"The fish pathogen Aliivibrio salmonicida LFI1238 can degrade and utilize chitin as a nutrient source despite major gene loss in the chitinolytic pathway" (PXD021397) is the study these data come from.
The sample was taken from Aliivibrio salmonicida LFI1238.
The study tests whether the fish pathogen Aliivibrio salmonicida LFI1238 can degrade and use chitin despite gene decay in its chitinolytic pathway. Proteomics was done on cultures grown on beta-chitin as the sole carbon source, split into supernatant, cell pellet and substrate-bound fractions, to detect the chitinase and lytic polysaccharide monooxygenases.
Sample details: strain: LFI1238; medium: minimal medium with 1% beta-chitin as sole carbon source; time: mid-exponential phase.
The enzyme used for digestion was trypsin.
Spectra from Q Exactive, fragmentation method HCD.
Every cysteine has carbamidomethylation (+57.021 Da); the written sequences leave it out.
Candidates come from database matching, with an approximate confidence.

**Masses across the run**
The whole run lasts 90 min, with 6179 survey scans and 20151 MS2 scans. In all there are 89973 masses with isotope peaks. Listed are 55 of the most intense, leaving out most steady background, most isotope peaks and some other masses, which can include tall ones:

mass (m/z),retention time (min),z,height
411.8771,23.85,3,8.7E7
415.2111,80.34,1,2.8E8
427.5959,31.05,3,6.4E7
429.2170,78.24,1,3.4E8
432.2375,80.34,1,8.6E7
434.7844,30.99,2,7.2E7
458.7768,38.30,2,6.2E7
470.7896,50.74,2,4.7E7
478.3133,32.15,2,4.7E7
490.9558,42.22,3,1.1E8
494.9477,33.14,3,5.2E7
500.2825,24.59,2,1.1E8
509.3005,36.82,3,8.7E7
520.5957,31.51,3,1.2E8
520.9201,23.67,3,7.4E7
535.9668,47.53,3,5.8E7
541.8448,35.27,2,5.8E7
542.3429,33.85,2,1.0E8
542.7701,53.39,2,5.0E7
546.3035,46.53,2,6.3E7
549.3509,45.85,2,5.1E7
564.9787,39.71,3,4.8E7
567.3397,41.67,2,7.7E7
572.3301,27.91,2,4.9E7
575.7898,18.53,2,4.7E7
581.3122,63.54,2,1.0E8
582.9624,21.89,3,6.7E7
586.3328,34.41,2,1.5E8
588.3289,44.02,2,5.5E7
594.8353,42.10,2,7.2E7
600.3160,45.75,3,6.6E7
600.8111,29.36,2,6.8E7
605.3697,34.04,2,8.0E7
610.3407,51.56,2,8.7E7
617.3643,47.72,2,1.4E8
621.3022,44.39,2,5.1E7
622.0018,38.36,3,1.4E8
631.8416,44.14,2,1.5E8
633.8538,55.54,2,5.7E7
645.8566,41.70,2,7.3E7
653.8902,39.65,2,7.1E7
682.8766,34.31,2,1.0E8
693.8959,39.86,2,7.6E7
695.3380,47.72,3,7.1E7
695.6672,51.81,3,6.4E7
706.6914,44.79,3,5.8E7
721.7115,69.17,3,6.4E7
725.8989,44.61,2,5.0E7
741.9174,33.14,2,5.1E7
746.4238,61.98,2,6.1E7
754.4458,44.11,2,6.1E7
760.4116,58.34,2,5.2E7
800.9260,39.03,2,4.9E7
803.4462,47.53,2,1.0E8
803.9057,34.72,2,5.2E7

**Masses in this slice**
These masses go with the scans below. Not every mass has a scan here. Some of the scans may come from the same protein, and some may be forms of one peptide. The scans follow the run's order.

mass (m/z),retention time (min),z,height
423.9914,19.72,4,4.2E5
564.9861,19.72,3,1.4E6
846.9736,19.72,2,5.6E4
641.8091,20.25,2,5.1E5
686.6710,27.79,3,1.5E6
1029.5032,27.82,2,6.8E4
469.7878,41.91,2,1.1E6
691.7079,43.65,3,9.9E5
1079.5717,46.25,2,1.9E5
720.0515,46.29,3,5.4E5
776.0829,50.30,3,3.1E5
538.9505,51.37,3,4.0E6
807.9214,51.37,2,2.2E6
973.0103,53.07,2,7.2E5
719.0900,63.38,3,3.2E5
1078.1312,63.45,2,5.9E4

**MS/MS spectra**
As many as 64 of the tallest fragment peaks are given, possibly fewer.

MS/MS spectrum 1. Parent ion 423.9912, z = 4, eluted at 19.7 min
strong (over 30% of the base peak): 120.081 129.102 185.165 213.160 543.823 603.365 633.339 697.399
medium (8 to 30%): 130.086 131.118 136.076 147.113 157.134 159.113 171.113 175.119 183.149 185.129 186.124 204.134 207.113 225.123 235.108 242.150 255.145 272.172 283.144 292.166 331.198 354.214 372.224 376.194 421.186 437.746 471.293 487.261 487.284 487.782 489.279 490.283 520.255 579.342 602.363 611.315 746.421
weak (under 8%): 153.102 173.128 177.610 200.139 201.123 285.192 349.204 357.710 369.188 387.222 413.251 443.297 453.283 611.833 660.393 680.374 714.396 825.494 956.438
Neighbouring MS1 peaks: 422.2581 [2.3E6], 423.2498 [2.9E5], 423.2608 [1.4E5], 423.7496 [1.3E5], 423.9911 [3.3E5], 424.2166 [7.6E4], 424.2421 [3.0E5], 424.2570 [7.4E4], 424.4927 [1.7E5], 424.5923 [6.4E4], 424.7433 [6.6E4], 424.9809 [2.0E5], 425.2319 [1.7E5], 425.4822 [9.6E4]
Annotation: 120.081 = imm F, 136.076 = imm Y, 175.119 = y1, 177.610 = b4-H2O²⁺, 186.124 = b2, 255.145 = y2-NH3, 272.172 = y2, 285.192 = b3, 292.166 = y5-NH3²⁺, 349.204 = y6²⁺, 354.214 = b4-H2O, 372.224 = b4, 413.251 = y7²⁺, 443.297 = a5, 453.283 = b5-H2O, 471.293 = b5, 487.261 = y4, 611.833 = y10²⁺, 680.374 = y6-NH3, 697.399 = y6, 825.494 = y7
Peptide: KGVSVSFYKPISQPR
Conf.: 0.99
Protein: Phosphate acetyltransferase (pta, B6EI60)

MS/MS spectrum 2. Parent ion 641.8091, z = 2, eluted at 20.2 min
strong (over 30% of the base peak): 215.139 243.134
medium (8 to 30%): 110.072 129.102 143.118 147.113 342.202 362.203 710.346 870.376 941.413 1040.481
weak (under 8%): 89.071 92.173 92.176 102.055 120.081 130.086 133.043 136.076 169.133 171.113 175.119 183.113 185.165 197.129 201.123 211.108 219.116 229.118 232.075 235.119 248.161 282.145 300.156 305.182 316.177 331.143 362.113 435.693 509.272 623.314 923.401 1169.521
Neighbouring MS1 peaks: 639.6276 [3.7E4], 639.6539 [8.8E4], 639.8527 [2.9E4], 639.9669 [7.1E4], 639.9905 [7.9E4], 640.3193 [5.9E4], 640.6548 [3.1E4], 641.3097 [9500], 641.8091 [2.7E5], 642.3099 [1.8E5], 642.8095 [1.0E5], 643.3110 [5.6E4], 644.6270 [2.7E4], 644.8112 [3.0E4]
Annotation: 102.055 = imm E, 120.081 = imm F, 129.102 = y1-H2O, 130.086 = y1-NH3, 133.043 = imm C(cam), 143.118 = internal-VA-CO, 147.113 = y1, 171.113 = internal-VA, 201.123 = internal-EV-CO, 211.108 = internal-EV-H2O, 215.139 = a2, 229.118 = internal-EV, 232.075 = internal-AC, 243.134 = b2, 248.161 = y2, 282.145 = internal-EVA-H2O, 300.156 = internal-EVA, 305.182 = y3, 331.143 = internal-VAC, 342.202 = b3, 362.113 = internal-CSN, 362.203 = y4, 435.693 = y8²⁺, 509.272 = y5, 623.314 = y6, 710.346 = y7, 870.376 = y8, 923.401 = y9-H2O, 941.413 = y9, 1040.481 = y10, 1169.521 = y11
Peptide: IEVACSNFGGTK
Conf.: 0.99
Protein: Phosphate acetyltransferase (pta, B6EI60)

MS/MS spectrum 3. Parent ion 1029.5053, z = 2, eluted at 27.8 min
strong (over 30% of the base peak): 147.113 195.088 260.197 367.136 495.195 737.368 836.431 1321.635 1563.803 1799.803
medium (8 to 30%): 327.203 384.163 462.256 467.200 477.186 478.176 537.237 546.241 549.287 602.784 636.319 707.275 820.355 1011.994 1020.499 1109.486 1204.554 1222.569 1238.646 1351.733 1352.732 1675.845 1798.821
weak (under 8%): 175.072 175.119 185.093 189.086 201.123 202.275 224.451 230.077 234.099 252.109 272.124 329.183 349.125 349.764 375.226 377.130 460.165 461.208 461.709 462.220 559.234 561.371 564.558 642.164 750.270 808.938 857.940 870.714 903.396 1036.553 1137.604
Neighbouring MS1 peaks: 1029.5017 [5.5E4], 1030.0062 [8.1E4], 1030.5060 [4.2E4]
Annotation: 147.113 = y1, 175.072 = internal-SS, 189.086 = internal-TS, 195.088 = b2, 201.123 = internal-SI, 230.077 = internal-GGD, 234.099 = b3-H2O, 252.109 = b3, 260.197 = y2, 349.125 = b4-H2O, 367.136 = b4, 375.226 = y3, 377.130 = internal-SSSD, 462.256 = y4, 467.200 = a5, 477.186 = b5-H2O, 495.195 = b5, 546.241 = b11-H2O²⁺, 549.287 = y5, 602.784 = b12-H2O²⁺, 636.319 = y6, 707.275 = b7, 737.368 = y7, 820.355 = b8, 836.431 = y8, 903.396 = b9-H2O, 1020.499 = p-H2O²⁺, 1036.553 = y10, 1109.486 = b11, 1137.604 = y11, 1204.554 = b12-H2O, 1222.569 = b12, 1238.646 = y12, 1321.635 = b13, 1351.733 = y13, 1352.732 = y13 isotope, 1563.803 = y15, 1798.821 = b18
Peptide: HGGDQPDLTTSIVTSSSDIK
Conf.: 0.99
Protein: Phosphate acetyltransferase (pta, B6EI60)

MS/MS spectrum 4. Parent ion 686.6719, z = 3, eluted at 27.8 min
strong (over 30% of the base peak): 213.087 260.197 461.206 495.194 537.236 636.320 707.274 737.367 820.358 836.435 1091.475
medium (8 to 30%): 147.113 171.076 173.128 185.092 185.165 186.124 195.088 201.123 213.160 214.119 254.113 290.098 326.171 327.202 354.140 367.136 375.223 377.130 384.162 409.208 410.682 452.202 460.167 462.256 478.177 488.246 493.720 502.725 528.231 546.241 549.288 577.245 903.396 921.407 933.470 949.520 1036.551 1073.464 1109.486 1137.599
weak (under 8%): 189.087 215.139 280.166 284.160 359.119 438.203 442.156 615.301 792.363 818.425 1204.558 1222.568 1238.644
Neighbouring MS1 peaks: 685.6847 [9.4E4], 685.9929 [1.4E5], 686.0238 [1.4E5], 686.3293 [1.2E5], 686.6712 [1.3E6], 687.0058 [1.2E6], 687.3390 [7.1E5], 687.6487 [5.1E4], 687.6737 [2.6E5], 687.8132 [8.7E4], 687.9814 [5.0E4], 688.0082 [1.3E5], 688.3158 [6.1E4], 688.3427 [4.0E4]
Same neutral mass as scan 3, in a different charge state and at about the same time. The peaks in common include scan 3's y4, y5, y6, y7, y8, y10, y11 and y12.
Annotation: 147.113 = y1, 171.076 = internal-TS-H2O, 173.128 = internal-SI-CO, 185.092 = internal-PD-CO, 185.165 = internal-IV-CO, 189.087 = internal-TS, 195.088 = b2, 201.123 = internal-SI, 213.087 = internal-PD, 213.160 = internal-IV, 215.139 = internal-LT, 260.197 = y2, 290.098 = internal-SSD, 326.171 = internal-PDL, 354.140 = b7²⁺, 367.136 = b4, 375.223 = y3, 377.130 = internal-SSSD, 410.682 = b8²⁺, 452.202 = b9-H2O²⁺, 461.206 = b9²⁺, 462.256 = y4, 495.194 = b5, 502.725 = b10-H2O²⁺, 546.241 = b11-H2O²⁺, 549.288 = y5, 615.301 = internal-PDLTTS, 636.320 = y6, 707.274 = b7, 737.367 = y7, 792.363 = a8, 818.425 = y8-H2O, 820.358 = b8, 836.435 = y8, 903.396 = b9-H2O, 921.407 = b9, 949.520 = y9, 1036.551 = y10, 1091.475 = b11-H2O, 1109.486 = b11, 1137.599 = y11, 1204.558 = b12-H2O, 1222.568 = b12, 1238.644 = y12
Peptide: HGGDQPDLTTSIVTSSSDIK
Conf.: 0.99
Protein: Phosphate acetyltransferase (pta, B6EI60)

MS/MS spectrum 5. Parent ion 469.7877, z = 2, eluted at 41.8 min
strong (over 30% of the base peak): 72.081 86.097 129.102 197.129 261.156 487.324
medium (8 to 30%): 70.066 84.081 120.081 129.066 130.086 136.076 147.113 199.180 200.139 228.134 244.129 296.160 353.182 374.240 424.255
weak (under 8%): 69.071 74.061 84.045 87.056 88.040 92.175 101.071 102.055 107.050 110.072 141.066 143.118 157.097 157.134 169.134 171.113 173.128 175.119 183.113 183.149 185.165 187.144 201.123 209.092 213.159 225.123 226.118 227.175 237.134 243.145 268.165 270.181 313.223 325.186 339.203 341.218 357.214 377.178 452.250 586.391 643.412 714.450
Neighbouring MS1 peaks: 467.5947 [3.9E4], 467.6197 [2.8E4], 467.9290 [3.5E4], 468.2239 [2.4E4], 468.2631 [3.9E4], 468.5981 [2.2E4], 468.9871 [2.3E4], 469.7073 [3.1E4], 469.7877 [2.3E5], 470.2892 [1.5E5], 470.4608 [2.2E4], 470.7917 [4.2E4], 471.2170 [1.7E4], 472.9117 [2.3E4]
Annotation: 72.081 = imm V, 84.045 = a1, 84.081 = imm K-NH3, 86.097 = imm L/I, 87.056 = imm N, 101.071 = imm Q, 129.066 = internal-AG, 129.102 = y1-H2O, 130.086 = y1-NH3, 147.113 = y1, 157.097 = internal-GV, 185.165 = internal-VI-CO, 197.129 = a2, 199.180 = internal-II-CO, 200.139 = internal-IN-CO, 213.159 = internal-VI, 225.123 = b2, 227.175 = internal-II, 228.134 = internal-IN, 243.145 = y2-H2O, 244.129 = y2-NH3, 261.156 = y2, 268.165 = a3, 270.181 = internal-GVI, 296.160 = b3, 325.186 = a4, 341.218 = internal-IIN, 353.182 = b4, 357.214 = y3-NH3, 374.240 = y3, 424.255 = a5, 452.250 = b5, 487.324 = y4, 586.391 = y5, 643.412 = y6, 714.450 = y7
Peptide: [-17.0265]-QIAGVIINK
Conf.: 0.99
Protein: Phosphate acetyltransferase (pta, B6EI60)

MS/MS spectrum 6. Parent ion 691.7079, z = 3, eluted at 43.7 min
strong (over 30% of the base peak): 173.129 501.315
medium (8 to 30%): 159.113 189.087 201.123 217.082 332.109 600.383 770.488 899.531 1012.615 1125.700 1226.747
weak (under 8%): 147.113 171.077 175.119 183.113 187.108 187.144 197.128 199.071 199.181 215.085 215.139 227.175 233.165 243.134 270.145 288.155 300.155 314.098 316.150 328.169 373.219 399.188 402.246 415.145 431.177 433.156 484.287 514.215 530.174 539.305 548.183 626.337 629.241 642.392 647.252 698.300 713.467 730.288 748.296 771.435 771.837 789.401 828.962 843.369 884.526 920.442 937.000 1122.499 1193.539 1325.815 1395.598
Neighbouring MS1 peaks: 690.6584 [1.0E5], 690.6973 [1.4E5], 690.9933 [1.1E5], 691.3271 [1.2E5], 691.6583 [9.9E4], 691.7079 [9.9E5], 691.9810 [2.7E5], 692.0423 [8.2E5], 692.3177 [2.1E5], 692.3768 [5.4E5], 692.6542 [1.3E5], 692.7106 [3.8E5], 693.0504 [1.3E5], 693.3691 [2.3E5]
Annotation: 147.113 = y1, 173.129 = a2, 183.113 = b2-H2O, 187.144 = internal-TL-CO, 189.087 = internal-SE-CO, 197.128 = internal-VP, 199.071 = internal-SE-H2O, 199.181 = internal-LI-CO, 201.123 = b2, 215.139 = internal-TL, 217.082 = internal-SE, 227.175 = internal-LI, 243.134 = internal-IE, 270.145 = b3-H2O, 288.155 = b3, 300.155 = internal-IEG, 314.098 = internal-SED-H2O, 316.150 = internal-TDV, 332.109 = internal-SED, 399.188 = b4-H2O, 431.177 = internal-DTDV, 433.156 = internal-SEDT, 484.287 = y4-NH3, 501.315 = y4, 514.215 = b5-H2O, 600.383 = y5, 713.467 = y6, 730.288 = b7-H2O, 748.296 = b7, 770.488 = y7, 828.962 = y15²⁺, 899.531 = y8, 937.000 = y17²⁺, 1012.615 = y9, 1125.700 = y10, 1226.747 = y11, 1325.815 = y12
Peptide: SISEDTDVTLIEGLVPTRK
Conf.: 0.98
Protein: Phosphate acetyltransferase (pta, B6EI60)

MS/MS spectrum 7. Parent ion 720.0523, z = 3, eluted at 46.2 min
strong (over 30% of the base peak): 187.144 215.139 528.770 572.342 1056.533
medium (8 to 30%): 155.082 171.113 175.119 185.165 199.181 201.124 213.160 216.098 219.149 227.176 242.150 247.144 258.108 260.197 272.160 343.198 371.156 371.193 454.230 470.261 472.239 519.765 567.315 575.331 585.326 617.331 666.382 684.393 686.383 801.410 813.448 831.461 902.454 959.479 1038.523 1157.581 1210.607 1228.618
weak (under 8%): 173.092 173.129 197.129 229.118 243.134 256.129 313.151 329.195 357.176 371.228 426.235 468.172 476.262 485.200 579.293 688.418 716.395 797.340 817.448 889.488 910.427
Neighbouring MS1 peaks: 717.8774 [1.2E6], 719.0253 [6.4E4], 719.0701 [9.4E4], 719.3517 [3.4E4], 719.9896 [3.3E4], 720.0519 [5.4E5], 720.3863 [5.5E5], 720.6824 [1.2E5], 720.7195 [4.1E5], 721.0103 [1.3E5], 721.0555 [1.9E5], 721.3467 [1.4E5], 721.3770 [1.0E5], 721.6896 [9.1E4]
Annotation: 155.082 = internal-PG, 171.113 = internal-LG, 173.092 = internal-AT, 185.165 = internal-IV-CO, 187.144 = a2, 197.129 = b2-H2O, 213.160 = internal-IV, 215.139 = b2, 216.098 = internal-SQ, 219.149 = internal-VF-CO, 242.150 = internal-QL, 243.134 = internal-EI, 247.144 = internal-VF, 256.129 = internal-TPG, 258.108 = internal-GAE, 260.197 = y2, 272.160 = b3, 313.151 = internal-PSQ, 343.198 = b4, 357.176 = internal-TPGT, 371.156 = internal-PGTD, 371.193 = internal-LGAE, 371.228 = y3-NH3, 426.235 = internal-PSQL, 454.230 = b5-H2O, 472.239 = b5, 485.200 = internal-PGTDN, 519.765 = y10-H2O²⁺, 528.770 = y10²⁺, 567.315 = b6-H2O, 572.342 = y5, 579.293 = y11²⁺, 585.326 = b6, 666.382 = b7-H2O, 684.393 = b7, 686.383 = y6, 801.410 = y7, 813.448 = b8-H2O, 831.461 = b8, 902.454 = y8, 959.479 = y9, 1038.523 = y10-H2O, 1056.533 = y10, 1157.581 = y11, 1210.607 = y12-H2O, 1228.618 = y12
Peptide: TLGAEIVFVATPGTDNPSQLK
Conf.: 0.99
Protein: Phosphate acetyltransferase (pta, B6EI60)

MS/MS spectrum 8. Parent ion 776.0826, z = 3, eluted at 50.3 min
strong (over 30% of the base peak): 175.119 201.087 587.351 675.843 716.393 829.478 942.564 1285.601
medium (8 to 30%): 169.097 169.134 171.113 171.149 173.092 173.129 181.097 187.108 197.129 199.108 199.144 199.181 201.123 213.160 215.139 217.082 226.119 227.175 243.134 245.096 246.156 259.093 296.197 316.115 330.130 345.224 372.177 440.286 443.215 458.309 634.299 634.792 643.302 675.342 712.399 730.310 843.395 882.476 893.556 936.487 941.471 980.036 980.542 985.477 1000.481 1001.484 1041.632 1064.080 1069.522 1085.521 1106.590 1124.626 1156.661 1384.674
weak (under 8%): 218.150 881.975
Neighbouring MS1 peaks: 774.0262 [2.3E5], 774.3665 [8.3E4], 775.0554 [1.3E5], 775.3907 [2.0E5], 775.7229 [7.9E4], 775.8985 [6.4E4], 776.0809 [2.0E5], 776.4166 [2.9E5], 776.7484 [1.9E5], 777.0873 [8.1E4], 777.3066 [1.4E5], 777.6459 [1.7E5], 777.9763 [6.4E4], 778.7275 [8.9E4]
Annotation: 171.113 = internal-VA, 173.092 = a2, 175.119 = y1, 199.181 = internal-LL-CO, 201.087 = b2, 213.160 = internal-VL, 215.139 = internal-EL-CO, 217.082 = internal-TD, 227.175 = internal-LL, 243.134 = internal-EL, 246.156 = y2, 259.093 = internal-EE, 330.130 = b3, 345.224 = y3, 372.177 = internal-EEL, 443.215 = b4, 458.309 = y4, 587.351 = y5, 634.299 = b11-H2O²⁺, 634.792 = b11-NH3²⁺, 643.302 = b11²⁺, 712.399 = b6, 716.393 = y6, 829.478 = y7, 941.471 = b8, 942.564 = y8, 1041.632 = y9, 1069.522 = b9, 1156.661 = y10, 1285.601 = b11, 1384.674 = b12
Peptide: AEELLRNDQTDVLLEEIVAR
Conf.: 0.99
Protein: Phosphate acetyltransferase (pta, B6EI60)

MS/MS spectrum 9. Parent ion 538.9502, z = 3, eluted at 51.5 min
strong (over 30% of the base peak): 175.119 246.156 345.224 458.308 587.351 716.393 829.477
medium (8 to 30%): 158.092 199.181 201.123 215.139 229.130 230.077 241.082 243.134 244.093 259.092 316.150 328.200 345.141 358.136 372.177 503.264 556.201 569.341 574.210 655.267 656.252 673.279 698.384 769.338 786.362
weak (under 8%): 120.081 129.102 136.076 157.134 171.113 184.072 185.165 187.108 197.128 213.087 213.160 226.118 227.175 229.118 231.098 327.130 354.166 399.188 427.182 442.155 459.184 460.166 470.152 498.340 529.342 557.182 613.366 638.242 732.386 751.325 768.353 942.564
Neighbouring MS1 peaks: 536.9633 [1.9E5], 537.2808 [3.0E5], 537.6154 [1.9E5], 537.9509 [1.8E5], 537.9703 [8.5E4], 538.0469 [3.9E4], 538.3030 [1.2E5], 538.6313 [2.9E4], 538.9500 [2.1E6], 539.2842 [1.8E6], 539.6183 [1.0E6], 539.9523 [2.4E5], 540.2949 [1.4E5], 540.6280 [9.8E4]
Relative to scan 8, the neutral mass is about 711.40 Da lighter. The peaks in common include scan 8's y1, y2, y3, y4, y5, y6, y7 and y8. Shifted by that mass: scan 8's b8 to 230.077 (b2 here), b11 to 574.210 (b5 here), b12 to 673.279 (b6 here).
Annotation: 158.092 = y1-NH3, 171.113 = internal-VA, 175.119 = y1, 185.165 = internal-VL-CO, 199.181 = internal-LL-CO, 213.160 = internal-VL, 215.139 = internal-LE-CO, 227.175 = internal-LL, 229.130 = y2-NH3, 230.077 = b2, 231.098 = internal-EE-CO, 241.082 = internal-EE-H2O, 243.134 = internal-LE, 244.093 = internal-DQ, 246.156 = y2, 259.092 = internal-EE, 316.150 = internal-TDV, 327.130 = internal-DQT-H2O, 328.200 = y3-NH3, 345.141 = internal-DQT, 345.224 = y3, 354.166 = internal-LEE-H2O, 358.136 = b3, 372.177 = internal-LEE, 442.155 = b4-NH3, 458.308 = y4, 459.184 = b4, 460.166 = internal-DQTD, 556.201 = b5-H2O, 557.182 = b5-NH3, 569.341 = y5-H2O, 574.210 = b5, 587.351 = y5, 655.267 = b6-H2O, 656.252 = b6-NH3, 673.279 = b6, 698.384 = y6-H2O, 716.393 = y6, 768.353 = b7-H2O, 769.338 = b7-NH3, 786.362 = b7, 829.477 = y7, 942.564 = y8
Peptide: NDQTDVLLEEIVAR
Conf.: 0.99
Protein: Phosphate acetyltransferase (pta, B6EI60)

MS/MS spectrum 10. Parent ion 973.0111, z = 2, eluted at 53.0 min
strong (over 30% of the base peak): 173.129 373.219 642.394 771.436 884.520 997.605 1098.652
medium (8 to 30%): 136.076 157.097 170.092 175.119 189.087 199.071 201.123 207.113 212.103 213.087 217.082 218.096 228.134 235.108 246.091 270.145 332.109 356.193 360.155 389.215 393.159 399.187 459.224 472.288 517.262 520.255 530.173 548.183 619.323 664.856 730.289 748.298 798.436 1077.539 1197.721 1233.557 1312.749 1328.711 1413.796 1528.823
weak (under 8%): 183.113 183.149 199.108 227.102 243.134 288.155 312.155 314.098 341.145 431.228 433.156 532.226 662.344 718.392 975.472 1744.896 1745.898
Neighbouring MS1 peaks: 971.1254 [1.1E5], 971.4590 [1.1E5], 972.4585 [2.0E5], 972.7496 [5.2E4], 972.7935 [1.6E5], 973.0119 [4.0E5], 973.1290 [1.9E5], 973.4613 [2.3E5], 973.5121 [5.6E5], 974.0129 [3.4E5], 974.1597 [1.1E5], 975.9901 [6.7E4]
Against scan 6, the neutral mass is about 128.09 Da lighter. Shared peaks include scan 6's b2, b3 and b7. Moved by the same mass: scan 6's y4 to 373.219 (y3 here), y5 to 472.288 (y4 here), y7 to 642.394 (y6 here), y8 to 771.436 (y7 here), y9 to 884.520 (y8 here).
Annotation: 173.129 = a2, 175.119 = y1, 183.113 = b2-H2O, 189.087 = internal-SE-CO, 199.071 = internal-SE-H2O, 199.108 = internal-PT, 201.123 = b2, 217.082 = internal-SE, 243.134 = internal-IE, 270.145 = b3-H2O, 288.155 = b3, 314.098 = internal-SED-H2O, 332.109 = internal-SED, 356.193 = y3-NH3, 373.219 = y3, 399.187 = b4-H2O, 433.156 = internal-SEDT, 472.288 = y4, 532.226 = b5, 642.394 = y6, 730.289 = b7-H2O, 748.298 = b7, 771.436 = y7, 884.520 = y8, 997.605 = y9, 1098.652 = y10, 1197.721 = y11, 1312.749 = y12, 1413.796 = y13, 1528.823 = y14, 1744.896 = y16, 1745.898 = y16 isotope
Peptide: SISEDTDVTLIEGLVPTR
Conf.: 0.99
Protein: Phosphate acetyltransferase (pta, B6EI60)
Likely interfering peptide: NMFIRPTDEELESFEPDFVVMNGAK [z=3] - 246.091 = b2, 389.215 = y4, 393.159 = b3, 520.255 = y5, 619.323 = y6, 662.344 = b5, 718.392 = y7, 975.472 = b8, 1077.539 = y10, 1233.557 = b10

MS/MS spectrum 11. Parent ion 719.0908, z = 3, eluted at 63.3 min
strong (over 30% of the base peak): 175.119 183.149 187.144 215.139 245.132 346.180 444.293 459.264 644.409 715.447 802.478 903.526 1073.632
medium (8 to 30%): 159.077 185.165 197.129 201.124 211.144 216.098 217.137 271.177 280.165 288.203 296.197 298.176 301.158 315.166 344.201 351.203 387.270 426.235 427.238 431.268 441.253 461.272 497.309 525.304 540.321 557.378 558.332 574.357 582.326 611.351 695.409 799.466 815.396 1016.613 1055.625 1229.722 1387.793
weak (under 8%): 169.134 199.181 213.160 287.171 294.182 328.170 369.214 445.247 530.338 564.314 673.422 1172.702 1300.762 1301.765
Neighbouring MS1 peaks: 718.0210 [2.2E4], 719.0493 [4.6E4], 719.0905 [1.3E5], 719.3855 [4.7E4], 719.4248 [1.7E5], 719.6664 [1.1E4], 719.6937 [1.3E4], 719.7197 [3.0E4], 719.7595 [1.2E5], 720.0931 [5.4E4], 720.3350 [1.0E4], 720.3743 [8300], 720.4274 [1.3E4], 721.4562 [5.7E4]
Annotation: 159.077 = internal-SA, 175.119 = y1, 183.149 = internal-PI-CO, 185.165 = internal-LV-CO, 187.144 = a2, 197.129 = b2-H2O, 201.124 = internal-IS, 211.144 = internal-PI, 213.160 = internal-LV, 215.139 = b2, 216.098 = internal-SAG, 217.137 = internal-IM-CO, 245.132 = internal-IM, 271.177 = y2-NH3, 280.165 = internal-PIS-H2O, 288.203 = y2, 298.176 = internal-PIS, 315.166 = internal-SAGV, 328.170 = b3-H2O, 344.201 = internal-MLV, 346.180 = b3, 369.214 = internal-PISA, 387.270 = y3, 426.235 = internal-PISAG, 431.268 = a4, 441.253 = b4-H2O, 444.293 = y4, 459.264 = b4, 525.304 = internal-PISAGV, 530.338 = a5, 540.321 = b5-H2O, 557.378 = y5, 558.332 = b5, 644.409 = y6, 715.447 = y7, 799.466 = y17²⁺, 802.478 = y8, 903.526 = y9, 1016.613 = y10, 1055.625 = y11-H2O, 1073.632 = y11, 1172.702 = y12, 1229.722 = y13, 1300.762 = y14, 1301.765 = y14 isotope, 1387.793 = y15
Peptide: TIMLVPISAGVGLTSASLGVLR
Conf.: 0.99
Protein: Phosphate acetyltransferase (pta, B6EI60)

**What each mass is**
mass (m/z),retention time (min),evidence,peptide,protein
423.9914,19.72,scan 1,KGVSVSFYKPISQPR,pta
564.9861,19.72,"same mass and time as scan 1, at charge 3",KGVSVSFYKPISQPR,pta
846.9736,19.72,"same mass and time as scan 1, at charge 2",KGVSVSFYKPISQPR,pta
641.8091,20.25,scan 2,IEVACSNFGGTK,pta
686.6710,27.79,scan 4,HGGDQPDLTTSIVTSSSDIK,pta
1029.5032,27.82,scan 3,HGGDQPDLTTSIVTSSSDIK,pta
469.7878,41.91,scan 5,[-17.0265]-QIAGVIINK,pta
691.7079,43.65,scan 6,SISEDTDVTLIEGLVPTRK,pta
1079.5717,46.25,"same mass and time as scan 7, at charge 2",TLGAEIVFVATPGTDNPSQLK,pta
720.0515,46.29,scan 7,TLGAEIVFVATPGTDNPSQLK,pta
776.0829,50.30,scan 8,AEELLRNDQTDVLLEEIVAR,pta
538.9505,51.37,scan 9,NDQTDVLLEEIVAR,pta
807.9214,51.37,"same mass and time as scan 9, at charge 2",NDQTDVLLEEIVAR,pta
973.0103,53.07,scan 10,SISEDTDVTLIEGLVPTR,pta
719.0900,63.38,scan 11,TIMLVPISAGVGLTSASLGVLR,pta
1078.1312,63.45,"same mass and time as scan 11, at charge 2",TIMLVPISAGVGLTSASLGVLR,pta

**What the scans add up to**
- Scans 1, 2, 3, 4, 5, 6, 7, 8, 9, 10 and 11: 10 peptides of Phosphate acetyltransferase (pta, B6EI60). These scans cover residues 4-25, 30-64, 74-93, 96-114, 128-148, 151-162 and 165-173 of its 723 residues.